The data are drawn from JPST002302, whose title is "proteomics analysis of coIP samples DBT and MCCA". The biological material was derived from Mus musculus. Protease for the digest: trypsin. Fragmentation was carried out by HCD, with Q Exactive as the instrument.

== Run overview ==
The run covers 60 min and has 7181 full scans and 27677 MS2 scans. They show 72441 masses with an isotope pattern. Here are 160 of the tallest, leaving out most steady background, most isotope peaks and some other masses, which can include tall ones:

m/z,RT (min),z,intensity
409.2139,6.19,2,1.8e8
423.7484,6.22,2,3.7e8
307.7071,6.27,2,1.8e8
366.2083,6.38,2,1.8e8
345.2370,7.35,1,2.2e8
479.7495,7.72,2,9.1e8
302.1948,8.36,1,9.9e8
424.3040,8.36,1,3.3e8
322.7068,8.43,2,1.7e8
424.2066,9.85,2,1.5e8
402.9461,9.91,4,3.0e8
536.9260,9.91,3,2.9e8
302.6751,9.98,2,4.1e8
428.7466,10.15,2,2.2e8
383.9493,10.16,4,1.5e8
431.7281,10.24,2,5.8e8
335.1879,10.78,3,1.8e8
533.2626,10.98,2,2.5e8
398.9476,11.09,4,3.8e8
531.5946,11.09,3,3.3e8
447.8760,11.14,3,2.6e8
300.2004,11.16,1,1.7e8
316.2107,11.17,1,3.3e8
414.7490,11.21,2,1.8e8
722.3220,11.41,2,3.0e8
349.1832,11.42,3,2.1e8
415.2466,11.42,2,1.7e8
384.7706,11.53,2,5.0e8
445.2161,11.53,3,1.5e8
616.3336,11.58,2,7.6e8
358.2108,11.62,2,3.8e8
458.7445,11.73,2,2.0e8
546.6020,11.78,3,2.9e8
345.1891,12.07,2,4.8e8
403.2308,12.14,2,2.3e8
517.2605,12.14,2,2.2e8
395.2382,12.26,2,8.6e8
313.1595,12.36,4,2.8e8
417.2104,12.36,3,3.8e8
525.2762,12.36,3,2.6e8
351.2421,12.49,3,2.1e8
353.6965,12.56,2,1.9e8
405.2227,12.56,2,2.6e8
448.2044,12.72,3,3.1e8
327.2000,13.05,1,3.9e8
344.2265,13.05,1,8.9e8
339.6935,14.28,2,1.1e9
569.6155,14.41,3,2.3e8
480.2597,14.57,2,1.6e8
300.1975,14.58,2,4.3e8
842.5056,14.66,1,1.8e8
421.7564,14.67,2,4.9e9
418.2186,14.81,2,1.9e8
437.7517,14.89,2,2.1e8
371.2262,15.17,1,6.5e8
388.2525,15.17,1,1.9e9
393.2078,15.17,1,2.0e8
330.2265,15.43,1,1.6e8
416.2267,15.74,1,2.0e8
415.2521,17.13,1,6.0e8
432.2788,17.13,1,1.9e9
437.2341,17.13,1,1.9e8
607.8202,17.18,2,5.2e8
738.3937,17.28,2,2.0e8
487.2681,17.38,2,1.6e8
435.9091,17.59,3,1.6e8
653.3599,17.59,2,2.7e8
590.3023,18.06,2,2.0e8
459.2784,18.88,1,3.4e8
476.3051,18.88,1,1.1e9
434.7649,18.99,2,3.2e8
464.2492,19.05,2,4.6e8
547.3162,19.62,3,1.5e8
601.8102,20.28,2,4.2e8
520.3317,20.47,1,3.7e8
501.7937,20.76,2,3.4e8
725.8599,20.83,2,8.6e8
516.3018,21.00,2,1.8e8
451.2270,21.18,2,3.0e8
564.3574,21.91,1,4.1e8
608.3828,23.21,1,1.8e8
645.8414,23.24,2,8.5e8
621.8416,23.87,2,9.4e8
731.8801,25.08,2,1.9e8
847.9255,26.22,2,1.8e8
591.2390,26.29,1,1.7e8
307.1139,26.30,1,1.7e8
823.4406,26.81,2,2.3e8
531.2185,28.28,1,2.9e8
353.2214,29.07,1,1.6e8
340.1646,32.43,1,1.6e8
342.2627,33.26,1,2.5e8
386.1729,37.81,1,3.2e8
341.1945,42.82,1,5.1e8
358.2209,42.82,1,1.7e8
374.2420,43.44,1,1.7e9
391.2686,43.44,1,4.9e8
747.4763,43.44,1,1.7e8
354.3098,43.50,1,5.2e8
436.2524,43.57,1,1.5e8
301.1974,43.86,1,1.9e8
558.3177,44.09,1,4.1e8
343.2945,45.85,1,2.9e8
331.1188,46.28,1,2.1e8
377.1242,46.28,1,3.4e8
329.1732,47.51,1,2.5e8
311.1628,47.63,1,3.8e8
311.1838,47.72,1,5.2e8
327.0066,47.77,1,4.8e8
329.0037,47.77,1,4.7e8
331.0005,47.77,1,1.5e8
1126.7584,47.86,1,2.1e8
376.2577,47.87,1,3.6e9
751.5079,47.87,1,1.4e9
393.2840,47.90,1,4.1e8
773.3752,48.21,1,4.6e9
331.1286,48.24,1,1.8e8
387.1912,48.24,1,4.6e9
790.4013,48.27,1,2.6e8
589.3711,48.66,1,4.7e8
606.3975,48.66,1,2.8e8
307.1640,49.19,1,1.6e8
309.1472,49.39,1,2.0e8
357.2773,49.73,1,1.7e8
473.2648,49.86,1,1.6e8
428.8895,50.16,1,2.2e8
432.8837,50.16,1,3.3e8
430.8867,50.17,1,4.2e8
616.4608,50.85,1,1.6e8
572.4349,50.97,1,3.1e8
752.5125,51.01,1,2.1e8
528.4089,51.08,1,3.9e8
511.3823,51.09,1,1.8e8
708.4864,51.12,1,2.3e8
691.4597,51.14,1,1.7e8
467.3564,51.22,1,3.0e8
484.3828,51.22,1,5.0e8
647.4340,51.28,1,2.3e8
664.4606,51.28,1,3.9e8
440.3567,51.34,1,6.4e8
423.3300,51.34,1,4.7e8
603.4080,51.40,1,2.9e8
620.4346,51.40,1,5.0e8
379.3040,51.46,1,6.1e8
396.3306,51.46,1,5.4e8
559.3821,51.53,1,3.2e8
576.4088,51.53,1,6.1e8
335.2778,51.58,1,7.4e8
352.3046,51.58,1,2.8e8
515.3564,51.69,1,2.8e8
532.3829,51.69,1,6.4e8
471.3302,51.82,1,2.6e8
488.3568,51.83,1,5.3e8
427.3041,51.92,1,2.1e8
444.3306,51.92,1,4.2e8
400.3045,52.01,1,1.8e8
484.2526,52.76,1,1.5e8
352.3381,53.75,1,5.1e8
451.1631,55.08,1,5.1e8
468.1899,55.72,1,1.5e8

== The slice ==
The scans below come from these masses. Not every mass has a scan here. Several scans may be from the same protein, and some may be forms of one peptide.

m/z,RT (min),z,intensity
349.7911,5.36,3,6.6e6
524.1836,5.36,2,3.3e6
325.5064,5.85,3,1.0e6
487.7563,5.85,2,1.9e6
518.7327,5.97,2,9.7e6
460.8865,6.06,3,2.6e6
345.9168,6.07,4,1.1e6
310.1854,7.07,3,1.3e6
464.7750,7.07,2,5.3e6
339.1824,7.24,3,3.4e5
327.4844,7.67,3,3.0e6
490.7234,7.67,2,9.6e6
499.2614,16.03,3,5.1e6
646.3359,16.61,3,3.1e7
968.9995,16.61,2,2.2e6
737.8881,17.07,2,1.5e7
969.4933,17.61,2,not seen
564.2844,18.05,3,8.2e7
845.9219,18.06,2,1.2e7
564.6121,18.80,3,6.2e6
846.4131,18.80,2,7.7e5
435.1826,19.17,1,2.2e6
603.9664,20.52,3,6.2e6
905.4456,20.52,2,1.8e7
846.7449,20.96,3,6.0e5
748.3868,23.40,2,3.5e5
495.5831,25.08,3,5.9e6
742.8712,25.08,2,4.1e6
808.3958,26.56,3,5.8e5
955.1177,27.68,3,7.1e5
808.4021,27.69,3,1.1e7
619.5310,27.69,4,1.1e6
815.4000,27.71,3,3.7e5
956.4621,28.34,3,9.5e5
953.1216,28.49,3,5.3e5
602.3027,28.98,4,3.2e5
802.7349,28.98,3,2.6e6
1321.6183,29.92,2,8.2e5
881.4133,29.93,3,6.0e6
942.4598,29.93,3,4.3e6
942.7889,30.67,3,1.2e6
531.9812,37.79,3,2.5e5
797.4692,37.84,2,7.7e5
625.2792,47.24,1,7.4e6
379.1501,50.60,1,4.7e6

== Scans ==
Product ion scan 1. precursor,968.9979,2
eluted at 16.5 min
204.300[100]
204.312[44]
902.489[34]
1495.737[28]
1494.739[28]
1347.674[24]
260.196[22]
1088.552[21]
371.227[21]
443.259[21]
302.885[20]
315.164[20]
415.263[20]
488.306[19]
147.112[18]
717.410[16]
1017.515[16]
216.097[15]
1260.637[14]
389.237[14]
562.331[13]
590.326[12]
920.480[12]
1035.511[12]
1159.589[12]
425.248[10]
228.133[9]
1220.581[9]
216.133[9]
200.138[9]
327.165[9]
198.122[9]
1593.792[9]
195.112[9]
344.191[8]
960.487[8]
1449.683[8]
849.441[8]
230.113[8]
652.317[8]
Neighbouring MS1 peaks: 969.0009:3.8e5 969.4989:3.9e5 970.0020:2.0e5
Peak annotations: 147.112 -> y1; 260.196 -> y2; 389.237 -> y3; 488.306 -> y4; 717.410 -> y6; 902.489 -> y8; 1017.515 -> y9; 1088.552 -> y10; 1159.589 -> y11; 1260.637 -> y12; 1347.674 -> y13; 1494.739 -> y14; 1593.792 -> y15; 216.133 -> b2; 344.191 -> b3; 443.259 -> b4; 590.326 -> b5; 849.441 -> b8; 920.480 -> b9; 1035.511 -> b10; 1220.581 -> b12; 1449.683 -> b14; 371.227 -> y3-18; 198.122 -> b2-18; 327.165 -> b3-17; 425.248 -> b4-18; 652.317 -> b13-18^2; 415.263 -> a4; 562.331 -> a5; 960.487 -> precursor-17^2; 200.138 -> int. QV-28; 216.097 -> int. SQ; 228.133 -> int. QV; 230.113 -> int. QT; 315.164 -> int. SQV; 1495.737 -> y14 M+1
Suggested sequence: KSQVFSTAADGQTQVEIK, probability 99%
Protein: Stress-70 protein, mitochondrial (Hspa9, P38647)

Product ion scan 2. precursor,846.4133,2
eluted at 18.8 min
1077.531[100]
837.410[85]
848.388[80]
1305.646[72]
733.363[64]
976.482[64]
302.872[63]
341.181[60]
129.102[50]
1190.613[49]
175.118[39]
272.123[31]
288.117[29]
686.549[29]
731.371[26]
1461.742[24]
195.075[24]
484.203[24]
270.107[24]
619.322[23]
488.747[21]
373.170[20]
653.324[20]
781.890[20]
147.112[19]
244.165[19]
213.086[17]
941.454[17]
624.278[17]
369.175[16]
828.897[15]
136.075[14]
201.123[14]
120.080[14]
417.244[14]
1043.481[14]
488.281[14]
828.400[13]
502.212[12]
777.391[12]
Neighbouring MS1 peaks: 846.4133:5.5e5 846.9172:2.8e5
Peak annotations: 175.118 -> y1; 417.244 -> y3; 488.281 -> y4; 619.322 -> y5; 733.363 -> y6; 848.388 -> y7; 976.482 -> y8; 488.747 -> y8^2; 1077.531 -> y9; 1190.613 -> y10; 1305.646 -> y11; 653.324 -> y11^2; 1461.742 -> y13; 731.371 -> y13^2; 781.890 -> y14^2; 288.117 -> b3; 502.212 -> b5; 213.086 -> b2-18; 270.107 -> b3-18; 369.175 -> b4-18; 484.203 -> b5-18; 941.454 -> b9-18; 837.410 -> precursor-18^2; 272.123 -> int. GVD; 373.170 -> int. TGVD
Suggested sequence: ETGVDLTKDNMALQ(deam)R, probability 98%
Protein: Stress-70 protein, mitochondrial (Hspa9, P38647)

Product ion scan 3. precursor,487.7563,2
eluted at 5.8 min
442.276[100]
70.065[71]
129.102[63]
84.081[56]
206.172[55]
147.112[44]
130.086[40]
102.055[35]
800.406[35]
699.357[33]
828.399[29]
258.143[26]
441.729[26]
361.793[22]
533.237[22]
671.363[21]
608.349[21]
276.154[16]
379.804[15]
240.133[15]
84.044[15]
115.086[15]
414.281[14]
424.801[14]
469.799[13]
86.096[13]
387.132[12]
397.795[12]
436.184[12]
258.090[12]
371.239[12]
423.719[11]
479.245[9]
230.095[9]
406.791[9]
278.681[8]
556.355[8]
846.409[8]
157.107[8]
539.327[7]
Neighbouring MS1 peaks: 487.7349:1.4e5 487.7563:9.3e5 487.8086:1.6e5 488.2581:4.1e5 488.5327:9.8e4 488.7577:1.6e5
Peak annotations: 147.112 -> y1; 276.154 -> y2; 436.184 -> y3; 533.237 -> y4; 371.239 -> b3; 442.276 -> b4; 539.327 -> b5; 699.357 -> b6; 828.399 -> b7; 129.102 -> y1-18; 130.086 -> y1-17; 258.143 -> y2-18; 414.281 -> a4; 671.363 -> a6; 800.406 -> a7; 479.245 -> precursor-17^2; 230.095 -> int. PC(cam)-28; 258.090 -> int. PC(cam); 387.132 -> int. PC(cam)Q(deam); 70.065 -> immonium P; 84.081 -> immonium K-17; 86.096 -> immonium L/I
Suggested sequence: RTIAPC(cam)Q(deam)K, probability 99%
Protein: Stress-70 protein, mitochondrial (Hspa9, P38647)

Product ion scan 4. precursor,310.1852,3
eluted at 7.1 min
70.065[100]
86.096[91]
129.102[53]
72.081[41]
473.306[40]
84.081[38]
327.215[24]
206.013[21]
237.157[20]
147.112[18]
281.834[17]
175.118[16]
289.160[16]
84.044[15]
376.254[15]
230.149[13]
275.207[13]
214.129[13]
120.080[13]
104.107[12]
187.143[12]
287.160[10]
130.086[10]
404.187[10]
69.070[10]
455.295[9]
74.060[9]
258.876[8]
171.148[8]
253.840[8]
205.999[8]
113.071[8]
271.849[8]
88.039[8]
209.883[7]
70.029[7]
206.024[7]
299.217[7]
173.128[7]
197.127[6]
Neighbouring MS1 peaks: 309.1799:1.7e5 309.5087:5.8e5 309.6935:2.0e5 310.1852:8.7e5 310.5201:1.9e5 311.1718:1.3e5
Peak annotations: 147.112 -> y1; 74.060 -> y1^2; 275.207 -> y2; 376.254 -> y3; 473.306 -> y4; 237.157 -> y4^2; 129.102 -> y1-18; 130.086 -> y1-17; 455.295 -> y4-18; 113.071 -> a1; 230.149 -> int. TK; 70.065 -> immonium P; 84.081 -> immonium K-17; 86.096 -> immonium L/I
Suggested sequence: (+26)-NTTIPTKK, probability 85%
Protein: Stress-70 protein, mitochondrial (Hspa9, P38647)

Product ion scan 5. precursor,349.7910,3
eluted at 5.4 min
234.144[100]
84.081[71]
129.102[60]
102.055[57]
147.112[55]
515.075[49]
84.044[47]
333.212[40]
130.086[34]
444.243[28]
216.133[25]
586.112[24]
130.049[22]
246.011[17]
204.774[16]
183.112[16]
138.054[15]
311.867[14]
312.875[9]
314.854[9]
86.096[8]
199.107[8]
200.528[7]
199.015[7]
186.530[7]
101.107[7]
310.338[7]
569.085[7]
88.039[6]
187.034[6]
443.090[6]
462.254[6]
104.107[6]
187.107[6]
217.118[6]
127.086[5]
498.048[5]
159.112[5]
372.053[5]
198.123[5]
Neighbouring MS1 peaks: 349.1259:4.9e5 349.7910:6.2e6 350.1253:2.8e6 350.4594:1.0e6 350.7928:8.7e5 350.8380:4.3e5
Peak annotations: 147.112 -> y1; 234.144 -> y2; 333.212 -> y3; 462.254 -> y4; 515.075 -> b4; 586.112 -> b5; 129.102 -> y1-18; 130.086 -> y1-17; 216.133 -> y2-18; 217.118 -> y2-17; 444.243 -> y4-18; 498.048 -> b4-17; 569.085 -> b5-17; 159.112 -> int. VS-28; 187.107 -> int. VS; 84.044 -> immonium E-18; 84.081 -> immonium K-17; 101.107 -> immonium K; 102.055 -> immonium E
Suggested sequence: AM(ox)QDAEVSK with an iron(III) ion in place of three protons (+52.911 Da); the site is not settled, probability 90%
Protein: Stress-70 protein, mitochondrial (Hspa9, P38647)

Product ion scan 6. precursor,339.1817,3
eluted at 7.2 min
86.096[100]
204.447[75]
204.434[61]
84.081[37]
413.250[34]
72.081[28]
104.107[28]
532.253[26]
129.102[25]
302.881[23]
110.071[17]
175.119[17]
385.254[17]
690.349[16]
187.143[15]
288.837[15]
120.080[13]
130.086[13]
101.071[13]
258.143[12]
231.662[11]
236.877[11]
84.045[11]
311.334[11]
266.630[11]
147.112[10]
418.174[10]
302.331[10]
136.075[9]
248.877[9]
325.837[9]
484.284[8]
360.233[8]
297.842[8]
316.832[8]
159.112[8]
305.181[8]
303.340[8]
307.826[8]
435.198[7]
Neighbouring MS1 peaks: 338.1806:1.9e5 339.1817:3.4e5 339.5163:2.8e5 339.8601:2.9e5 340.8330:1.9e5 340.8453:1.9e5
Peak annotations: 147.112 -> y1; 435.198 -> y3; 532.253 -> y4; 266.630 -> y4^2; 413.250 -> b3; 484.284 -> b4; 129.102 -> y1-18; 130.086 -> y1-17; 258.143 -> y2-17; 418.174 -> y3-17; 385.254 -> a3; 84.045 -> immonium Q-17; 84.081 -> immonium K-17; 86.096 -> immonium L/I; 101.071 -> immonium Q
Suggested sequence: (ac)-RTIAPC(cam)QK, probability 75%
Protein: Stress-70 protein, mitochondrial (Hspa9, P38647), if the peptide is right

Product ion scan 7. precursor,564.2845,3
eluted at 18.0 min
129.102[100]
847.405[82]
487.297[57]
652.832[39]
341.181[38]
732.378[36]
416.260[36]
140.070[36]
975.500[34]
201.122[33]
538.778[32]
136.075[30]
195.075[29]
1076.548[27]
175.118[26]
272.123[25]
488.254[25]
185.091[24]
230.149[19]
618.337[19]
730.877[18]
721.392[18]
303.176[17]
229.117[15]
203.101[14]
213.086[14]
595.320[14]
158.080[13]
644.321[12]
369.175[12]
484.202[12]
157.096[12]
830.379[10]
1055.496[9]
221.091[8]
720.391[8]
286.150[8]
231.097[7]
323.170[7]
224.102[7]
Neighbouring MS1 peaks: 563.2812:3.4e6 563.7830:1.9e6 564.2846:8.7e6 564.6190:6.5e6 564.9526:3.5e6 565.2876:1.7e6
Relative to scan 2, the neutral mass is about 0.98 Da lighter. Shared peaks include that scan's y1. Moved by the same mass: that scan's y3 to 416.260, y4 to 487.297, y5 to 618.337, y6 to 732.378, y7 to 847.405.
Peak annotations: 175.118 -> y1; 303.176 -> y2; 416.260 -> y3; 487.297 -> y4; 618.337 -> y5; 732.378 -> y6; 847.405 -> y7; 975.500 -> y8; 488.254 -> y8^2; 1076.548 -> y9; 538.778 -> y9^2; 595.320 -> y10^2; 652.832 -> y11^2; 730.877 -> y13^2; 231.097 -> b2; 286.150 -> y2-17; 830.379 -> y7-17; 644.321 -> y11-17^2; 213.086 -> b2-18; 369.175 -> b4-18; 484.202 -> b5-18; 1055.496 -> b10-18; 203.101 -> a2; 129.102 -> int. GV-28; 157.096 -> int. GV; 201.122 -> int. DL-28; 229.117 -> int. DL; 230.149 -> int. TK; 272.123 -> int. GVD
Suggested sequence: ETGVDLTKDNMALQR, probability 99%
Protein: Stress-70 protein, mitochondrial (Hspa9, P38647)

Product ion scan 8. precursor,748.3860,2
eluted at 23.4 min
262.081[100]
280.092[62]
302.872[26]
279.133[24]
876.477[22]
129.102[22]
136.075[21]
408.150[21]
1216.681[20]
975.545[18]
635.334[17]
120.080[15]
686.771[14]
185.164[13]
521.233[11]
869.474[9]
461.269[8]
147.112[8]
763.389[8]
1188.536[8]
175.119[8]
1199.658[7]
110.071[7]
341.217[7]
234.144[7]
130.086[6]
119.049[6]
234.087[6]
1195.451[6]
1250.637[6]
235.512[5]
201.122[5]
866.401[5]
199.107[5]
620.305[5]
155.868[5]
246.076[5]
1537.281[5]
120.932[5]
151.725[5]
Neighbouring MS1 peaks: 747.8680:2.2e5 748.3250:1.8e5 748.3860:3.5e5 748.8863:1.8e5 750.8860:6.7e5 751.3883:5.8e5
Peak annotations: 147.112 -> y1; 234.144 -> y2; 461.269 -> y5; 635.334 -> y7; 763.389 -> y8; 876.477 -> y9; 975.545 -> y10; 1216.681 -> y12; 280.092 -> b2; 408.150 -> b3; 521.233 -> b4; 620.305 -> b5; 129.102 -> y1-18; 130.086 -> y1-17; 1199.658 -> y12-17; 262.081 -> b2-18; 201.122 -> int. LS; 341.217 -> int. QIV
Suggested sequence: EQQIVIQSSGGLSK + a sodium ion in place of a proton (+21.982 Da) (site open), probability 90%
Protein: Stress-70 protein, mitochondrial (Hspa9, P38647)

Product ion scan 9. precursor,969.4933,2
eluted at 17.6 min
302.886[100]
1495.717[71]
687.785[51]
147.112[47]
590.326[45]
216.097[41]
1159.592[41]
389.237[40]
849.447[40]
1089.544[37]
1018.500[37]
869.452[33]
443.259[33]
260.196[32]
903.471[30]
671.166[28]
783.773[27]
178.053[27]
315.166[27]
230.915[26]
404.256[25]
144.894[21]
Peak annotations: 147.112 -> y1; 260.196 -> y2; 389.237 -> y3; 903.471 -> y8; 1018.500 -> y9; 1089.544 -> y10; 1495.717 -> y14; 443.259 -> b4; 590.326 -> b5; 849.447 -> b8; 216.097 -> int. SQ; 315.166 -> int. SQV
Suggested sequence: KSQVFSTAADGQ(deam)TQVEIK, probability 45% or KSQVFSTAADGQTQ(deam)VEIK, probability 40%
Too few site-determining ions to place the modification firmly.
Protein: Stress-70 protein, mitochondrial (Hspa9, P38647)

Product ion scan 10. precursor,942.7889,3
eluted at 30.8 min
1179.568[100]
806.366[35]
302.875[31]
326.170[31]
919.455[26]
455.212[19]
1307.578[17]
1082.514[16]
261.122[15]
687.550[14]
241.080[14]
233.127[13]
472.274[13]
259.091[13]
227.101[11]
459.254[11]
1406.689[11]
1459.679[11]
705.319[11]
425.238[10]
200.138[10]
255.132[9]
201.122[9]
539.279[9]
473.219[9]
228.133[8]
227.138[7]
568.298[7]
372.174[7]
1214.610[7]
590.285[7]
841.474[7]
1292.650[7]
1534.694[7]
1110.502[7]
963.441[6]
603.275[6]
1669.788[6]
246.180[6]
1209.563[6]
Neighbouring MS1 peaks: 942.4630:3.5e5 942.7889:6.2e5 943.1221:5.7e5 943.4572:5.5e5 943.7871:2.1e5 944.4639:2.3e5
Peak annotations: -
Suggested sequence: no confident match

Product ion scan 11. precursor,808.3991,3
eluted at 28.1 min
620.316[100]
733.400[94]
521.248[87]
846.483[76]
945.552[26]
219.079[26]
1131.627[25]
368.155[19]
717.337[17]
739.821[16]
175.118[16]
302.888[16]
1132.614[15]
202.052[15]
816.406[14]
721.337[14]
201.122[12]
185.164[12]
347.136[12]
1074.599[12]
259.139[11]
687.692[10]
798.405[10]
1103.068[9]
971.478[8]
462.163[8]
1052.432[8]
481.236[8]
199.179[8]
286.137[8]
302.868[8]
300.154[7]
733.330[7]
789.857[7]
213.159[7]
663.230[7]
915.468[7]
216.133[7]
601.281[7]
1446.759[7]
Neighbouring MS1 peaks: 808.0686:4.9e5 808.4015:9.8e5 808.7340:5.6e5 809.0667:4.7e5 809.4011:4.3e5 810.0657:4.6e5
Peak annotations: 175.118 -> y1; 521.248 -> y5; 620.316 -> y6; 733.400 -> y7; 846.483 -> y8; 945.552 -> y9; 1074.599 -> y10; 1446.759 -> y14; 219.079 -> b2; 347.136 -> b3; 462.163 -> b4; 259.139 -> y2-17; 971.478 -> b19-17^2; 185.164 -> int. VI-28; 213.159 -> int. VI; 216.133 -> int. SK; 286.137 -> int. DIG; 300.154 -> int. AEV
Suggested sequence: AM(ox)QDAEVSKSDIGEVILVGGMTR isolated at M+1, probability 60% or AM(ox)Q(deam)DAEVSKSDIGEVILVGGMTR, probability 5%
Either deamidation, or the instrument picked a heavier isotope.
Protein: Stress-70 protein, mitochondrial (Hspa9, P38647), if the peptide is right

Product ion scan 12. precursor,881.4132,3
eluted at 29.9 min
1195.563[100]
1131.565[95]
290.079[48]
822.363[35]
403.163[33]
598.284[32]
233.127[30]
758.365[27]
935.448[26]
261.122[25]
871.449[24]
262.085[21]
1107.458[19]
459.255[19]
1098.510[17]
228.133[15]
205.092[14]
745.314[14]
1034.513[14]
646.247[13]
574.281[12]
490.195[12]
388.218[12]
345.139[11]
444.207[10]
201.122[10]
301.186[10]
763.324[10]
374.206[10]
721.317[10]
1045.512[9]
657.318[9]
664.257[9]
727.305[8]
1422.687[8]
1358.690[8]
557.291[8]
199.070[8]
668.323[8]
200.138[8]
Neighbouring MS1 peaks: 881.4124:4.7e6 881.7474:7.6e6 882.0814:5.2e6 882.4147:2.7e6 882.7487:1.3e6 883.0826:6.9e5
Peak annotations: 301.186 -> y3; 388.218 -> y4; 459.255 -> y5; 574.281 -> y6; 721.317 -> y7; 822.363 -> y8; 935.448 -> y9; 1098.510 -> y10; 1195.563 -> y11; 598.284 -> y11^2; 1422.687 -> y13; 290.079 -> b2; 403.163 -> b3; 490.195 -> b4; 664.257 -> b6; 763.324 -> b7; 1107.458 -> b10; 657.318 -> y7-64; 758.365 -> y8-64; 871.449 -> y9-64; 1034.513 -> y10-64; 1131.565 -> y11-64; 1358.690 -> y13-64; 646.247 -> b6-18; 745.314 -> b7-18; 262.085 -> a2; 200.138 -> int. VQ-28; 201.122 -> int. LS; 228.133 -> int. VQ; 233.127 -> int. PY-28; 261.122 -> int. PY; 345.139 -> int. QTD; 374.206 -> int. LPY; 444.207 -> int. VQTD
Suggested sequence: C(cam)ELSSSVQTDINLPYLTM(ox)DASGPK, probability 99%
Protein: Stress-70 protein, mitochondrial (Hspa9, P38647)

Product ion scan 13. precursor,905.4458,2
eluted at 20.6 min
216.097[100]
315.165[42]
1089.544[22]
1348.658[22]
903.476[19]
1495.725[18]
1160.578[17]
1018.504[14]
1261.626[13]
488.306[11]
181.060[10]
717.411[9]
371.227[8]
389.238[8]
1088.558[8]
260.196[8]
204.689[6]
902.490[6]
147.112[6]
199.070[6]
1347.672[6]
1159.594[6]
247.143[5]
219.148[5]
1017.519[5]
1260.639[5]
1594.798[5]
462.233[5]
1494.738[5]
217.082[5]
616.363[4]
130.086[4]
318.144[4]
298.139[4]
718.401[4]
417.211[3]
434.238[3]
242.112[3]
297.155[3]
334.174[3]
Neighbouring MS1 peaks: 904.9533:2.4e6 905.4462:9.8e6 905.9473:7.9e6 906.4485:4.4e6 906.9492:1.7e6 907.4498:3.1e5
Against scan 1, this peptide measures about 127.10 Da lighter. Shared peaks include scan 1's y1, y2, y3, y4 and y6.
Peak annotations: 147.112 -> y1; 260.196 -> y2; 389.238 -> y3; 488.306 -> y4; 616.363 -> y5; 717.411 -> y6; 903.476 -> y8; 1018.504 -> y9; 1089.544 -> y10; 1160.578 -> y11; 1261.626 -> y12; 1348.658 -> y13; 1495.725 -> y14; 1594.798 -> y15; 216.097 -> b2; 315.165 -> b3; 462.233 -> b4; 130.086 -> y1-17; 371.227 -> y3-18; 199.070 -> b2-17; 297.155 -> b3-18; 298.139 -> b3-17; 434.238 -> a4; 219.148 -> int. VF-28; 247.143 -> int. VF; 334.174 -> int. VFS
Suggested sequence: SQVFSTAADGQ(deam)TQVEIK, probability 95%
Protein: Stress-70 protein, mitochondrial (Hspa9, P38647)

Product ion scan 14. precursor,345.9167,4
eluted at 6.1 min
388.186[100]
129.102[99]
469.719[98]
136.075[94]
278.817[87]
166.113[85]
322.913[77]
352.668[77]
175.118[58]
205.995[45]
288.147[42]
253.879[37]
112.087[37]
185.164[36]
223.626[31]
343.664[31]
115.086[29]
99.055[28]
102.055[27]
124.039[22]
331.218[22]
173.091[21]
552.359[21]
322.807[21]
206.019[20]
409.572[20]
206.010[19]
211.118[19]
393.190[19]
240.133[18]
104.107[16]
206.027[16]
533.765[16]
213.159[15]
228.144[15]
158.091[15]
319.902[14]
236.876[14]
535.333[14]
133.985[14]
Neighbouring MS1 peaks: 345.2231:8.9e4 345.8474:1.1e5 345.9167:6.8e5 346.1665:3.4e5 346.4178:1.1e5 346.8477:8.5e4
Peak annotations: 175.118 -> y1; 331.218 -> y2; 166.113 -> y2^2; 223.626 -> y3^2; 288.147 -> y4^2; 352.668 -> y5^2; 388.186 -> y6^2; 469.719 -> y7^2; 533.765 -> y8^2; 343.664 -> y5-18^2; 158.091 -> a2; 102.055 -> immonium E; 112.087 -> immonium R-17; 136.075 -> immonium Y
Suggested sequence: NAEKYAEEDRR, probability 99%
Protein: Stress-70 protein, mitochondrial (Hspa9, P38647)

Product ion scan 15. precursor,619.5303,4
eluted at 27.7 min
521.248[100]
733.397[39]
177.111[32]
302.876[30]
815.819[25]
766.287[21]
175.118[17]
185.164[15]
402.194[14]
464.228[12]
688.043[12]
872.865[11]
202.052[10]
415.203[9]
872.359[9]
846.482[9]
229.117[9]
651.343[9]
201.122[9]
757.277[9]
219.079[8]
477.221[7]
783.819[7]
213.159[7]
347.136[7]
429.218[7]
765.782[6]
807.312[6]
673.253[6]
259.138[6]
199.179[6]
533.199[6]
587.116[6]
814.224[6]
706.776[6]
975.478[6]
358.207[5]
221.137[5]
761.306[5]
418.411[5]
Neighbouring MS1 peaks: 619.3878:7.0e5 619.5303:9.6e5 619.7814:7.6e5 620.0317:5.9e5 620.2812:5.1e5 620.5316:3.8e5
Peak annotations: 175.118 -> y1; 464.228 -> y4; 521.248 -> y5; 733.397 -> y7; 846.482 -> y8; 219.079 -> b2; 347.136 -> b3; 533.199 -> b5; 814.224 -> b7; 765.782 -> b14^2; 259.138 -> y2-17; 757.277 -> b14-17^2; 185.164 -> int. VI-28; 201.122 -> int. DI-28; 213.159 -> int. VI; 229.117 -> int. DI
Suggested sequence: AM(ox)QDAEVSKSDIGEVILVGGMTR with an iron(III) ion in place of three protons (+52.911 Da); the site is not settled, probability 40%
Protein: Stress-70 protein, mitochondrial (Hspa9, P38647), if the peptide is right

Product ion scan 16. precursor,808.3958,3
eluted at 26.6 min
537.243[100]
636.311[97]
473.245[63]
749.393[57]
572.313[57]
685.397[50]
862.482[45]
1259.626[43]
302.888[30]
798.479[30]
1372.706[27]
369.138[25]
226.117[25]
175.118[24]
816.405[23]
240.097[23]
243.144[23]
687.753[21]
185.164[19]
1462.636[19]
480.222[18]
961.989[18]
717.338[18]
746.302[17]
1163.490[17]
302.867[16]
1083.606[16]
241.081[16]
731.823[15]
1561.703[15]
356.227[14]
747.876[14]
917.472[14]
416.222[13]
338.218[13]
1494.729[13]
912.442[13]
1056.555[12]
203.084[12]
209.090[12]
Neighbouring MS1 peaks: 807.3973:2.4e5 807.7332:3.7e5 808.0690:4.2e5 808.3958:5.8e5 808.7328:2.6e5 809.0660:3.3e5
Peak annotations: 175.118 -> y1; 480.222 -> y4; 537.243 -> y5; 636.311 -> y6; 749.393 -> y7; 862.482 -> y8; 203.084 -> b2; 746.302 -> b7; 1163.490 -> b11; 1462.636 -> b14; 731.823 -> b14^2; 1561.703 -> b15; 416.222 -> y4-64; 473.245 -> y5-64; 572.313 -> y6-64; 685.397 -> y7-64; 798.479 -> y8-64
Suggested sequence: AMQ(deam)DAEVSKSDIGEVILVGGM(ox)TR, probability 80%
Protein: Stress-70 protein, mitochondrial (Hspa9, P38647), if the peptide is right

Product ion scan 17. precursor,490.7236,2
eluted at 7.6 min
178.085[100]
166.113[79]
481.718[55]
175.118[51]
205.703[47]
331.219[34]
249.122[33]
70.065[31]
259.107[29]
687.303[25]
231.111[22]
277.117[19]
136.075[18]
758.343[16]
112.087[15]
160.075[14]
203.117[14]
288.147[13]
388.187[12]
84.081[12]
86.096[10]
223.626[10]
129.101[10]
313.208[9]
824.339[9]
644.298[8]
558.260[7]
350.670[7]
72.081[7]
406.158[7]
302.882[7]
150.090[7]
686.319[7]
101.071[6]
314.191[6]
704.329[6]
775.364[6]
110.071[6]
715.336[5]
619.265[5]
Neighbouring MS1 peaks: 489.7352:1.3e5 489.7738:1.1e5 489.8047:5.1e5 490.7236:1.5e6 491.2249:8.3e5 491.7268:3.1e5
Compared with scan 14, the neutral mass is about 400.21 Da lighter. Recurring here: scan 14's y1, y2, y4^2 and y6^2.
Peak annotations: 175.118 -> y1; 331.219 -> y2; 288.147 -> y4^2; 704.329 -> y5; 775.364 -> y6; 388.187 -> y6^2; 277.117 -> b2; 406.158 -> b3; 313.208 -> y2-18; 314.191 -> y2-17; 558.260 -> y4-17; 686.319 -> y5-18; 687.303 -> y5-17; 758.343 -> y6-17; 259.107 -> b2-18; 178.085 -> a1; 249.122 -> a2; 481.718 -> precursor-18^2; 112.087 -> immonium R-17; 136.075 -> immonium Y
Suggested sequence: (ac)-YAEEDRR, probability 85%
Protein: Stress-70 protein, mitochondrial (Hspa9, P38647)

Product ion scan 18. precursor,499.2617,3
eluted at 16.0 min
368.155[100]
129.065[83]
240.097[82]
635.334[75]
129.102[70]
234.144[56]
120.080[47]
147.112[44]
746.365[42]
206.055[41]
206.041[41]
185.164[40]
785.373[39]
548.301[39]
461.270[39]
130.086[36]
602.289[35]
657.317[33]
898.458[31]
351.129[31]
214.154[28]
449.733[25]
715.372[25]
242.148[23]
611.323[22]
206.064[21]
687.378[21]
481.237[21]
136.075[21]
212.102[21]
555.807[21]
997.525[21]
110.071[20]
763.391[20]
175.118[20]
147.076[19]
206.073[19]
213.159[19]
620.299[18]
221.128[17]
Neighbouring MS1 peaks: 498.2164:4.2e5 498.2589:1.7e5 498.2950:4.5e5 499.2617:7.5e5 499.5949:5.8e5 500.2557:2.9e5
Peak annotations: -
Suggested sequence: not identified

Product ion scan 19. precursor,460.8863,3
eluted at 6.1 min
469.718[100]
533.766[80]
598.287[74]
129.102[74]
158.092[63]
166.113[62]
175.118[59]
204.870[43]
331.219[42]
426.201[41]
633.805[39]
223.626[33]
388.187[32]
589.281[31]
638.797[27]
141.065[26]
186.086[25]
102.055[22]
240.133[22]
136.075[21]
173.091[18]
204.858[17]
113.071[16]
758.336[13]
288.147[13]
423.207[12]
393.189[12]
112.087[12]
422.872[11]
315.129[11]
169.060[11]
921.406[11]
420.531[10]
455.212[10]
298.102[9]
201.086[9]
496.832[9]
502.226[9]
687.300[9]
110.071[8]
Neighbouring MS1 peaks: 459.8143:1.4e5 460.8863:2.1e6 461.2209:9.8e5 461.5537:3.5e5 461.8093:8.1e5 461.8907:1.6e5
The same neutral mass as scan 14, in a different charge state and at about the same time. Shared peaks include scan 14's y1, y2, y2^2, y3^2, y4^2, y6^2, y7^2 and y8^2.
Peak annotations: 175.118 -> y1; 331.219 -> y2; 166.113 -> y2^2; 223.626 -> y3^2; 288.147 -> y4^2; 388.187 -> y6^2; 469.718 -> y7^2; 533.766 -> y8^2; 598.287 -> y9^2; 633.805 -> y10^2; 422.872 -> y10^3; 186.086 -> b2; 315.129 -> b3; 687.300 -> y5-17; 758.336 -> y6-17; 921.406 -> y7-17; 589.281 -> y9-18^2; 169.060 -> b2-17; 298.102 -> b3-17; 426.201 -> b4-17; 158.092 -> a2; 455.212 -> precursor-17^3; 173.091 -> int. AE-28; 201.086 -> int. AE; 102.055 -> immonium E; 112.087 -> immonium R-17; 136.075 -> immonium Y; 423.207 -> y10^3 M+1
Suggested sequence: NAEKYAEEDRR, probability 99%
Protein: Stress-70 protein, mitochondrial (Hspa9, P38647)

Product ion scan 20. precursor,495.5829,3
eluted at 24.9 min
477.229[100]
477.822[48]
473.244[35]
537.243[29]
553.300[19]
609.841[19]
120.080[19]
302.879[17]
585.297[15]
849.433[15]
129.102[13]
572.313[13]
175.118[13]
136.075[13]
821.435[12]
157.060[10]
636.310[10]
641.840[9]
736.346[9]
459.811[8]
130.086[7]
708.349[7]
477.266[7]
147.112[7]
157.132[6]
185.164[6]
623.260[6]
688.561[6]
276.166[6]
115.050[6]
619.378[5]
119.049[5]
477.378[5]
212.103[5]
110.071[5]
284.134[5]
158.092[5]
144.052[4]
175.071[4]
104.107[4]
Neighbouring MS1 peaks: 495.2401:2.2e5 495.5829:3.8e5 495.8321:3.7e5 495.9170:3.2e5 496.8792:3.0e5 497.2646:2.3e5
Peak annotations: 175.118 -> y1; 276.166 -> y2; 212.103 -> y3^2; 537.243 -> y5; 636.310 -> y6; 585.297 -> y11^2; 641.840 -> y12^2; 623.260 -> b6; 736.346 -> b7; 849.433 -> b8; 158.092 -> y1-17; 473.244 -> y5-64; 572.313 -> y6-64; 553.300 -> y11-64^2; 609.841 -> y12-64^2; 175.071 -> a2; 708.349 -> a7; 821.435 -> a8; 477.266 -> int. E(na)VIL
Suggested sequence: SDIGEVILVGGM(ox)TR with a sodium ion in place of a proton (+21.982 Da) (unlocalised), probability 90%
Protein: Stress-70 protein, mitochondrial (Hspa9, P38647)

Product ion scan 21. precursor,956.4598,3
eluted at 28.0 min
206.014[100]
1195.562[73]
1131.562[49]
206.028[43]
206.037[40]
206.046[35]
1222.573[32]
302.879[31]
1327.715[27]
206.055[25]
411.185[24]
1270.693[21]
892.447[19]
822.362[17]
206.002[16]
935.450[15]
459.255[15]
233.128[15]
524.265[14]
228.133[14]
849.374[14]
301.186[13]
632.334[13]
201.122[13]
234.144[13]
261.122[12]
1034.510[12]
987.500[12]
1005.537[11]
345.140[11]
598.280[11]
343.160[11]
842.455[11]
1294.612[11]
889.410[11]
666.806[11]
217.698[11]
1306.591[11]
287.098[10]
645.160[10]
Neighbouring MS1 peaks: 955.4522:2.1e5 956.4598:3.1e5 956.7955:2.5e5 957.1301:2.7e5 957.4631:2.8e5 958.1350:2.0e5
Peak annotations: -
Suggested sequence: no peptide assigned

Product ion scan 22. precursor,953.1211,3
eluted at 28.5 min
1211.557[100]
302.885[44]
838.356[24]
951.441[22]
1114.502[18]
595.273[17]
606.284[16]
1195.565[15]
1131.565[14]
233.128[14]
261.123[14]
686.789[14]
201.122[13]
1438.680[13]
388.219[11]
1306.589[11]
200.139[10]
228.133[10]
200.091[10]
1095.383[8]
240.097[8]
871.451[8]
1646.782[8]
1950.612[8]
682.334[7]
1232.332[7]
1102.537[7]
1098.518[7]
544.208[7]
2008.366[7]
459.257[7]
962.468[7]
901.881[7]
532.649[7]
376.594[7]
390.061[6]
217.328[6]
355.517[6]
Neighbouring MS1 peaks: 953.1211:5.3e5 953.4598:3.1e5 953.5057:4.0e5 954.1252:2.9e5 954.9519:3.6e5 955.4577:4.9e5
Peak annotations: 388.219 -> y4; 459.257 -> y5; 838.356 -> y8; 951.441 -> y9; 1114.502 -> y10; 1211.557 -> y11; 606.284 -> y11^2; 1438.680 -> y13; 200.139 -> b2; 962.468 -> b9; 1306.589 -> b12; 1646.782 -> b15; 201.122 -> int. LS; 228.133 -> int. VQ; 233.128 -> int. PY-28; 261.123 -> int. PY
Suggested sequence: AKC(cam)ELSSSVQTDINLPYLTM(diox)DASGPK, probability 40%
Protein: Stress-70 protein, mitochondrial (Hspa9, P38647), if the peptide is right

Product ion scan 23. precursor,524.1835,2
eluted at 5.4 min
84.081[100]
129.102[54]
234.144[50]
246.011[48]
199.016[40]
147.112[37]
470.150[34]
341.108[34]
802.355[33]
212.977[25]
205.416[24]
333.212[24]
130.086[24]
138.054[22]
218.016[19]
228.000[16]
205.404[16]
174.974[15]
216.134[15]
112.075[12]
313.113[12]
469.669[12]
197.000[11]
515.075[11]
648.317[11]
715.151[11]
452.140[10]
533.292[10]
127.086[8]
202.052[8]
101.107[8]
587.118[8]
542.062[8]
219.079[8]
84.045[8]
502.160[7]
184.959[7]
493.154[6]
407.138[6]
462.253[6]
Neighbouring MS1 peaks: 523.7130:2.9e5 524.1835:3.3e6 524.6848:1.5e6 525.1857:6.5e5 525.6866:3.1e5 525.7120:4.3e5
The same neutral mass as scan 5, in a different charge state and at about the same time. Shared peaks include that scan's b4, y1, y2, y3 and y4.
Peak annotations: 147.112 -> y1; 234.144 -> y2; 333.212 -> y3; 462.253 -> y4; 533.292 -> y5; 219.079 -> b2; 515.075 -> b4; 715.151 -> b6; 129.102 -> y1-18; 130.086 -> y1-17; 216.134 -> y2-18; 84.045 -> immonium E-18; 84.081 -> immonium K-17; 101.107 -> immonium K
Suggested sequence: AM(ox)QDAEVSK with an iron(III) ion in place of three protons (+52.911 Da) (unlocalised), probability 90%
Protein: Stress-70 protein, mitochondrial (Hspa9, P38647)

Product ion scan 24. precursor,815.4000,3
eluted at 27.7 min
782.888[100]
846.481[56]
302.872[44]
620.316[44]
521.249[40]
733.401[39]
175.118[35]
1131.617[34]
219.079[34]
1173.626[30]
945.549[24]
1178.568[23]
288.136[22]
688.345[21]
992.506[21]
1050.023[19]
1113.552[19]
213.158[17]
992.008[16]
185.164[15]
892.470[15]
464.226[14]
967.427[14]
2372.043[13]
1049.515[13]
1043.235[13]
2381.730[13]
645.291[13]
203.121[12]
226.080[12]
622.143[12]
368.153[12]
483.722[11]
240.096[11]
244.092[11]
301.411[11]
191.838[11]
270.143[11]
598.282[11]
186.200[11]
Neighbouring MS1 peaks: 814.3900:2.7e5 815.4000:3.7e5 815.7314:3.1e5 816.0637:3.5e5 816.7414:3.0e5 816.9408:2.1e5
Peak annotations: 175.118 -> y1; 464.226 -> y4; 521.249 -> y5; 620.316 -> y6; 733.401 -> y7; 846.481 -> y8; 945.549 -> y9; 1131.617 -> y11; 992.008 -> y19^2; 1049.515 -> y20^2; 1113.552 -> y21^2; 219.079 -> b2; 1178.568 -> y22-17^2; 185.164 -> int. VI-28; 213.158 -> int. VI; 244.092 -> int. QD; 992.506 -> y19^2 M+1; 1050.023 -> y20^2 M+1
Suggested sequence: AM(ox)QDAEVSKSDIGEVILVGGMTR + a sodium ion in place of a proton (+21.982 Da) (site open), probability 90%
Protein: Stress-70 protein, mitochondrial (Hspa9, P38647)

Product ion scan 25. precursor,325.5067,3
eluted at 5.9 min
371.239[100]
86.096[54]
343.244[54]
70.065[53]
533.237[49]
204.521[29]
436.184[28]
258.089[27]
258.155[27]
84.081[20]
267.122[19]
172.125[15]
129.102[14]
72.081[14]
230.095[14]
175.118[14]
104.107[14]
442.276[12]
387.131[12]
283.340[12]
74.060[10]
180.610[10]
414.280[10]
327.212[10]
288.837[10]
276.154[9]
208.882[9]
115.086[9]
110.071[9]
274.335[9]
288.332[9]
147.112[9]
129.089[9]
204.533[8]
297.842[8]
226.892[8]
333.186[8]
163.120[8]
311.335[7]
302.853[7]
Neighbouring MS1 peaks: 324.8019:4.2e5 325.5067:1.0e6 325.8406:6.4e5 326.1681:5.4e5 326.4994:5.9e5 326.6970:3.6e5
Same neutral mass as scan 3, in a different charge state and at about the same time. Shared peaks include that scan's b3, b4, y1, y2, y3 and y4.
Peak annotations: 147.112 -> y1; 74.060 -> y1^2; 276.154 -> y2; 436.184 -> y3; 533.237 -> y4; 267.122 -> y4^2; 258.155 -> b2; 371.239 -> b3; 442.276 -> b4; 129.102 -> y1-18; 343.244 -> a3; 414.280 -> a4; 230.095 -> int. PC(cam)-28; 258.089 -> int. PC(cam); 387.131 -> int. PC(cam)Q(deam); 70.065 -> immonium P; 84.081 -> immonium K-17; 86.096 -> immonium L/I
Suggested sequence: RTIAPC(cam)Q(deam)K, probability 99%
Protein: Stress-70 protein, mitochondrial (Hspa9, P38647)

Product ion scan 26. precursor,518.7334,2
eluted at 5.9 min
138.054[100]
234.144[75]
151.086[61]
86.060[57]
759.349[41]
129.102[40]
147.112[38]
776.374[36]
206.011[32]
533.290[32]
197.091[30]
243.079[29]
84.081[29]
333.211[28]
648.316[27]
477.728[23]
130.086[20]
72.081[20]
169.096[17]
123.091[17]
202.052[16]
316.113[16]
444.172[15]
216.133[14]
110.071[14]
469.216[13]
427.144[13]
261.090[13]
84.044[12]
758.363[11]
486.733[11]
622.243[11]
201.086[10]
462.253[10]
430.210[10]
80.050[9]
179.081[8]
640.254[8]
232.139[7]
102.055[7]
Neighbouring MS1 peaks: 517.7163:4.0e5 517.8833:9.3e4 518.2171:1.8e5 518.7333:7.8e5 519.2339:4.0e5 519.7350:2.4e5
Against scan 5, this peptide measures about 10.90 Da lighter. The peaks in common include that scan's y1, y2, y3 and y4.
Peak annotations: 147.112 -> y1; 234.144 -> y2; 333.211 -> y3; 462.253 -> y4; 533.290 -> y5; 648.316 -> y6; 776.374 -> y7; 261.090 -> b2; 129.102 -> y1-18; 130.086 -> y1-17; 216.133 -> y2-18; 758.363 -> y7-18; 759.349 -> y7-17; 197.091 -> b2-64; 243.079 -> b2-18; 640.254 -> b6-64; 86.060 -> a1; 486.733 -> precursor-64^2; 201.086 -> int. AE; 316.113 -> int. DAE; 444.172 -> int. QDAE; 72.081 -> immonium V; 84.044 -> immonium E-18; 84.081 -> immonium K-17; 102.055 -> immonium E
Suggested sequence: (ac)-AM(ox)QDAEVSK, probability 85%
Protein: Stress-70 protein, mitochondrial (Hspa9, P38647)

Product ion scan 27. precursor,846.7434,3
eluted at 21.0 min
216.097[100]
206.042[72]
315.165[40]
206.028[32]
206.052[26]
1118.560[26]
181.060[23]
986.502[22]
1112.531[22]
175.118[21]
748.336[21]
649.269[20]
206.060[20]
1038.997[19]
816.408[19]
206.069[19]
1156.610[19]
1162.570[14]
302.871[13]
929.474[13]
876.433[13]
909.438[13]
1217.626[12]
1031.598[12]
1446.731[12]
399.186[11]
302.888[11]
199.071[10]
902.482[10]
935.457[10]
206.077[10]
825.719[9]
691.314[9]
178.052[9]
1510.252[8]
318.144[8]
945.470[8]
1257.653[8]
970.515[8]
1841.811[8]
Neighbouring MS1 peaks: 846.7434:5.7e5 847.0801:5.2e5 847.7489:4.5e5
Peak annotations: 175.118 -> y1; 649.269 -> y5; 748.336 -> y6; 876.433 -> y7; 1118.560 -> y9; 1217.626 -> y10; 1446.731 -> y12; 816.408 -> y14^2; 909.438 -> y16^2; 1038.997 -> y19^2; 1112.531 -> y20^2; 216.097 -> b2; 315.165 -> b3; 945.470 -> b18^2; 199.071 -> b2-17
Suggested sequence: SQVFSTAADGQTQVEIKVC(cam)QGER, probability 99%
Protein: Stress-70 protein, mitochondrial (Hspa9, P38647)

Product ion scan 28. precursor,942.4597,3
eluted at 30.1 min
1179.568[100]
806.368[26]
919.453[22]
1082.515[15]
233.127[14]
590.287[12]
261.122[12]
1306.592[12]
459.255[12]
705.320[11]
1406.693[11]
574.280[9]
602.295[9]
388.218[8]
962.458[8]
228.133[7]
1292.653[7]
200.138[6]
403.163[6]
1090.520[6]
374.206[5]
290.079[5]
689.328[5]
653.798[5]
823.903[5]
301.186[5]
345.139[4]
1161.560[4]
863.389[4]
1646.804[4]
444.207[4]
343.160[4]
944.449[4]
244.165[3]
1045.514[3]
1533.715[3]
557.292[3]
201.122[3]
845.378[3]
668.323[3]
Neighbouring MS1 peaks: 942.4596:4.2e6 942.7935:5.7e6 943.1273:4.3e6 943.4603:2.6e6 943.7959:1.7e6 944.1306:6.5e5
Relative to scan 12, this peptide measures about 183.14 Da heavier. Shared peaks include scan 12's y3, y4, y5 and y6.
Peak annotations: 244.165 -> y2; 301.186 -> y3; 388.218 -> y4; 459.255 -> y5; 574.280 -> y6; 705.320 -> y7; 806.368 -> y8; 919.453 -> y9; 1082.515 -> y10; 1179.568 -> y11; 590.287 -> y11^2; 1292.653 -> y12; 1406.693 -> y13; 200.138 -> b2; 602.295 -> b5; 689.328 -> b6; 863.389 -> b8; 962.458 -> b9; 1090.520 -> b10; 1306.592 -> b12; 653.798 -> b12^2; 1533.715 -> b14; 1646.804 -> b15; 823.903 -> b15^2; 1161.560 -> y11-18; 845.378 -> b8-18; 944.449 -> b9-18; 201.122 -> int. LS; 228.133 -> int. VQ; 233.127 -> int. PY-28; 261.122 -> int. PY; 290.079 -> int. C(cam)E; 343.160 -> int. DIN; 345.139 -> int. QTD; 374.206 -> int. LPY; 403.163 -> int. C(cam)EL; 444.207 -> int. VQTD
Suggested sequence: AKC(cam)ELSSSVQTDINLPYLTMDASGPK, probability 99%
Protein: Stress-70 protein, mitochondrial (Hspa9, P38647)

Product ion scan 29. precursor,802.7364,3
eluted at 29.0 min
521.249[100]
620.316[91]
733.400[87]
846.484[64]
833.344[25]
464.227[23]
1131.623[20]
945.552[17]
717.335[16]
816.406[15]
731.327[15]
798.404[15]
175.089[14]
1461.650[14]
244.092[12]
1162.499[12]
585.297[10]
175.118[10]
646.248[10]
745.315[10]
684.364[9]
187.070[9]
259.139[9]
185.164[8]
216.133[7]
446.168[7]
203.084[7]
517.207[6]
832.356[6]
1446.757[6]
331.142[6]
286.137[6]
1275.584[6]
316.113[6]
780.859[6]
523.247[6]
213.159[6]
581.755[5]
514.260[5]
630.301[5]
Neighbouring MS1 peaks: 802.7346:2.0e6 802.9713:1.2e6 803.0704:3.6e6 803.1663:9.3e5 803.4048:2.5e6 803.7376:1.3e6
Against scan 24, the neutral mass is about 37.99 Da lighter. Recurring here: that scan's y1, y4, y5, y6, y7, y8, y9 and y11.
Peak annotations: 175.118 -> y1; 464.227 -> y4; 521.249 -> y5; 620.316 -> y6; 733.400 -> y7; 846.484 -> y8; 945.552 -> y9; 1131.623 -> y11; 1446.757 -> y14; 203.084 -> b2; 331.142 -> b3; 446.168 -> b4; 517.207 -> b5; 646.248 -> b6; 745.315 -> b7; 1162.499 -> b11; 581.755 -> b11^2; 1275.584 -> b12; 1461.650 -> b14; 731.327 -> b14^2; 780.859 -> b15^2; 259.139 -> y2-17; 175.089 -> a2; 185.164 -> int. VI-28; 187.070 -> int. DA; 213.159 -> int. VI; 216.133 -> int. SK; 244.092 -> int. QD; 286.137 -> int. DIG; 316.113 -> int. DAE
Suggested sequence: AMQDAEVSKSDIGEVILVGGMTR, probability 99%
Protein: Stress-70 protein, mitochondrial (Hspa9, P38647)

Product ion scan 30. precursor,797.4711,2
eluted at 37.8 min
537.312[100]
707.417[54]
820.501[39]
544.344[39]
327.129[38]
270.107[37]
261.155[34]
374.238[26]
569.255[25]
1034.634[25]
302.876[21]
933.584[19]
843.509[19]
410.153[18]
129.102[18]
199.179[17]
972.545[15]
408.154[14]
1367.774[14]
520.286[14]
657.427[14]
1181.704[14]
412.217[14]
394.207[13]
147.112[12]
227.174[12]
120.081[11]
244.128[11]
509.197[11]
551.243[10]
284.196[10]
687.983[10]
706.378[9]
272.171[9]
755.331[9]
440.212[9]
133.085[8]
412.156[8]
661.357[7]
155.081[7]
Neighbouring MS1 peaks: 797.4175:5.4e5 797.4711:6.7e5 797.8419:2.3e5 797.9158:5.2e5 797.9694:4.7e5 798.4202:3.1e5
Peak annotations: 272.171 -> y2; 537.312 -> y5; 707.417 -> y7; 820.501 -> y8; 933.584 -> y9; 1034.634 -> y10; 1181.704 -> y11; 1367.774 -> y13; 227.174 -> b2; 284.196 -> b3; 661.357 -> b6; 520.286 -> y5-17; 199.179 -> a2; 120.081 -> immonium F
Suggested sequence: LLGQ(deam)FTLIGIPPAPR, probability 99%
Protein: Stress-70 protein, mitochondrial (Hspa9, P38647)

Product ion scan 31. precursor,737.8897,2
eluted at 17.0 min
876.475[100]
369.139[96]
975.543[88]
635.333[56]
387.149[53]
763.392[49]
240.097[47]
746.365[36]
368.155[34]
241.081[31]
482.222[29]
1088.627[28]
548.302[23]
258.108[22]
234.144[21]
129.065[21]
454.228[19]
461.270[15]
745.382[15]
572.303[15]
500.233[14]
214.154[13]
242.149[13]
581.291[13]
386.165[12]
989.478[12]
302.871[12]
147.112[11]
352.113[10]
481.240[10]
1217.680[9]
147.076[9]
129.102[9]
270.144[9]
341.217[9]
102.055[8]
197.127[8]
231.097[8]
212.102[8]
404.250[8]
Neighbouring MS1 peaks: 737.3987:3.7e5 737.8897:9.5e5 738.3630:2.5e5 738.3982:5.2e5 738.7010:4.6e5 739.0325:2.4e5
Relative to scan 8, the neutral mass is about 20.99 Da lighter. Recurring here: that scan's y1, y2, y5, y7, y8, y9 and y10. Moved by the same mass: that scan's b3 to 387.149, b4 to 500.233.
Peak annotations: 147.112 -> y1; 234.144 -> y2; 404.250 -> y4; 461.270 -> y5; 548.302 -> y6; 635.333 -> y7; 763.392 -> y8; 876.475 -> y9; 975.543 -> y10; 1088.627 -> y11; 258.108 -> b2; 387.149 -> b3; 500.233 -> b4; 129.102 -> y1-18; 745.382 -> y8-18; 746.365 -> y8-17; 240.097 -> b2-18; 241.081 -> b2-17; 369.139 -> b3-18; 482.222 -> b4-18; 581.291 -> b5-18; 102.055 -> a1; 214.154 -> int. IQ-28; 242.149 -> int. IQ; 341.217 -> int. VIQ
Suggested sequence: EQQ(deam)IVIQSSGGLSK, probability 99%
Protein: Stress-70 protein, mitochondrial (Hspa9, P38647)

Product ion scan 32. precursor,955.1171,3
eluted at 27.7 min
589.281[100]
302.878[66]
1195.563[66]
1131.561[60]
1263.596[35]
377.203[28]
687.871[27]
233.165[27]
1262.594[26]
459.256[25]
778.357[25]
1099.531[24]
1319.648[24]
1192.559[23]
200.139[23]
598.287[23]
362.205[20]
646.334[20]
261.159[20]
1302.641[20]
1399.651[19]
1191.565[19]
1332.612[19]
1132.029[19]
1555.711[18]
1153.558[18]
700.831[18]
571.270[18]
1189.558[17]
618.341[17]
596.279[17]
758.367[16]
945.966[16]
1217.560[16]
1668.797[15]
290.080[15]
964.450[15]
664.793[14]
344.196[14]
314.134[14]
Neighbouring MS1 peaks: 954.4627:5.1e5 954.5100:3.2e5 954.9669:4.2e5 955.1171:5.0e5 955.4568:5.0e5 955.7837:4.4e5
Peak annotations: 459.256 -> y5; 1195.563 -> y11; 598.287 -> y11^2; 1332.612 -> y24^2; 200.139 -> b2; 1191.565 -> b11; 664.793 -> b12^2; 1555.711 -> b14; 778.357 -> b14^2; 1668.797 -> b15; 758.367 -> y8-64; 1131.561 -> y11-64; 589.281 -> y11-18^2; 1192.559 -> b11 M+1
Suggested sequence: AKC(cam)ELSSSVQTDINLPYLTM(ox)DASGPK and a sodium ion in place of a proton (+21.982 Da), position not fixed by the fragments, probability 40%
Protein: Stress-70 protein, mitochondrial (Hspa9, P38647), if the peptide is right

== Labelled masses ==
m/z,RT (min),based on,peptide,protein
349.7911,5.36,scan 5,AM(ox)QDAEVSK + an iron(III) ion in place of three protons (+52.911 Da) (site open),Hspa9
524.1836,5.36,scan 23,AM(ox)QDAEVSK with an iron(III) ion in place of three protons (+52.911 Da) (unlocalised),Hspa9
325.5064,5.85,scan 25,RTIAPC(cam)Q(deam)K,Hspa9
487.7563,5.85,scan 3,RTIAPC(cam)Q(deam)K,Hspa9
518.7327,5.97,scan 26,(ac)-AM(ox)QDAEVSK,Hspa9
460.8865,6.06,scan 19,NAEKYAEEDRR,Hspa9
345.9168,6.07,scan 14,NAEKYAEEDRR,Hspa9
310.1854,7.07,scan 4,(+26)-NTTIPTKK,Hspa9
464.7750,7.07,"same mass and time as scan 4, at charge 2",(+26)-NTTIPTKK,Hspa9
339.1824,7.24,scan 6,(ac)-RTIAPC(cam)QK (uncertain),"Hspa9, if the peptide is right"
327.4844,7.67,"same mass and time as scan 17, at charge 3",(ac)-YAEEDRR,Hspa9
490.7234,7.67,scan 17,(ac)-YAEEDRR,Hspa9
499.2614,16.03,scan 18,unlabelled,-
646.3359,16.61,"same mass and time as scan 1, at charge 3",KSQVFSTAADGQTQVEIK,Hspa9
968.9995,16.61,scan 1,KSQVFSTAADGQTQVEIK,Hspa9
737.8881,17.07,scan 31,EQQ(deam)IVIQSSGGLSK,Hspa9
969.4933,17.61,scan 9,KSQVFSTAADGQ(deam)TQVEIK (site uncertain),Hspa9
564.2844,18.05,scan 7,ETGVDLTKDNMALQR,Hspa9
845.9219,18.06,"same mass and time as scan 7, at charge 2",ETGVDLTKDNMALQR,Hspa9
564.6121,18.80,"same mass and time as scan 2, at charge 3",ETGVDLTKDNMALQ(deam)R,Hspa9
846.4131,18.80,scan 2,ETGVDLTKDNMALQ(deam)R,Hspa9
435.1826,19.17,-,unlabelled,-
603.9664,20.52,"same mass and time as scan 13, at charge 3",SQVFSTAADGQ(deam)TQVEIK,Hspa9
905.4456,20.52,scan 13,SQVFSTAADGQ(deam)TQVEIK,Hspa9
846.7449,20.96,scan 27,SQVFSTAADGQTQVEIKVC(cam)QGER,Hspa9
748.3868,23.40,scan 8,EQQIVIQSSGGLSK with a sodium ion in place of a proton (+21.982 Da) (unlocalised),Hspa9
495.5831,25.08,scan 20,"SDIGEVILVGGM(ox)TR plus a sodium ion in place of a proton (+21.982 Da), site not determined",Hspa9
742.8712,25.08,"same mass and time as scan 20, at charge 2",SDIGEVILVGGM(ox)TR with a sodium ion in place of a proton (+21.982 Da); the site is not settled,Hspa9
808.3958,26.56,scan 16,AMQ(deam)DAEVSKSDIGEVILVGGM(ox)TR (uncertain),"Hspa9, if the peptide is right"
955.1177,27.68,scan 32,"AKC(cam)ELSSSVQTDINLPYLTM(ox)DASGPK, carrying a sodium ion in place of a proton (+21.982 Da) at an undetermined site (only a guess)","Hspa9, if the peptide is right"
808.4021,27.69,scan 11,AM(ox)QDAEVSKSDIGEVILVGGMTR isolated at M+1 (uncertain),"Hspa9, if the peptide is right"
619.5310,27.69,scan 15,AM(ox)QDAEVSKSDIGEVILVGGMTR with an iron(III) ion in place of three protons (+52.911 Da) (unlocalised) (only a guess),"Hspa9, if the peptide is right"
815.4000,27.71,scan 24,"AM(ox)QDAEVSKSDIGEVILVGGMTR plus a sodium ion in place of a proton (+21.982 Da), site not determined",Hspa9
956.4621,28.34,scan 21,unlabelled,-
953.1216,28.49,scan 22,AKC(cam)ELSSSVQTDINLPYLTM(diox)DASGPK (only a guess),"Hspa9, if the peptide is right"
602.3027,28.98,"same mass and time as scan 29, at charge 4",AMQDAEVSKSDIGEVILVGGMTR,Hspa9
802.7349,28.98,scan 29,AMQDAEVSKSDIGEVILVGGMTR,Hspa9
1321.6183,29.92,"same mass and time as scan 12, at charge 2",C(cam)ELSSSVQTDINLPYLTM(ox)DASGPK,Hspa9
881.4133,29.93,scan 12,C(cam)ELSSSVQTDINLPYLTM(ox)DASGPK,Hspa9
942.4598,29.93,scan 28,AKC(cam)ELSSSVQTDINLPYLTMDASGPK,Hspa9
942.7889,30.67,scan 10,unlabelled,-
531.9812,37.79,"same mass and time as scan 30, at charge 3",LLGQ(deam)FTLIGIPPAPR,Hspa9
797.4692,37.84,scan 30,LLGQ(deam)FTLIGIPPAPR,Hspa9
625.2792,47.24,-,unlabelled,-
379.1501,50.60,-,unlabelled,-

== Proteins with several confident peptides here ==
- Scans 1, 2, 3, 4, 5, 7, 8, 9, 12, 13, 14, 17, 19, 20, 23, 24, 25, 26, 27, 28, 29, 30 and 31: 15 peptides of Stress-70 protein, mitochondrial (Hspa9, P38647). These scans cover residues 293-307, 315-340, 361-391, 461-491, 499-513, 542-555 and 564-574 of its 679 residues. Scans 6, 11, 15, 16, 22 and 32 may belong here too.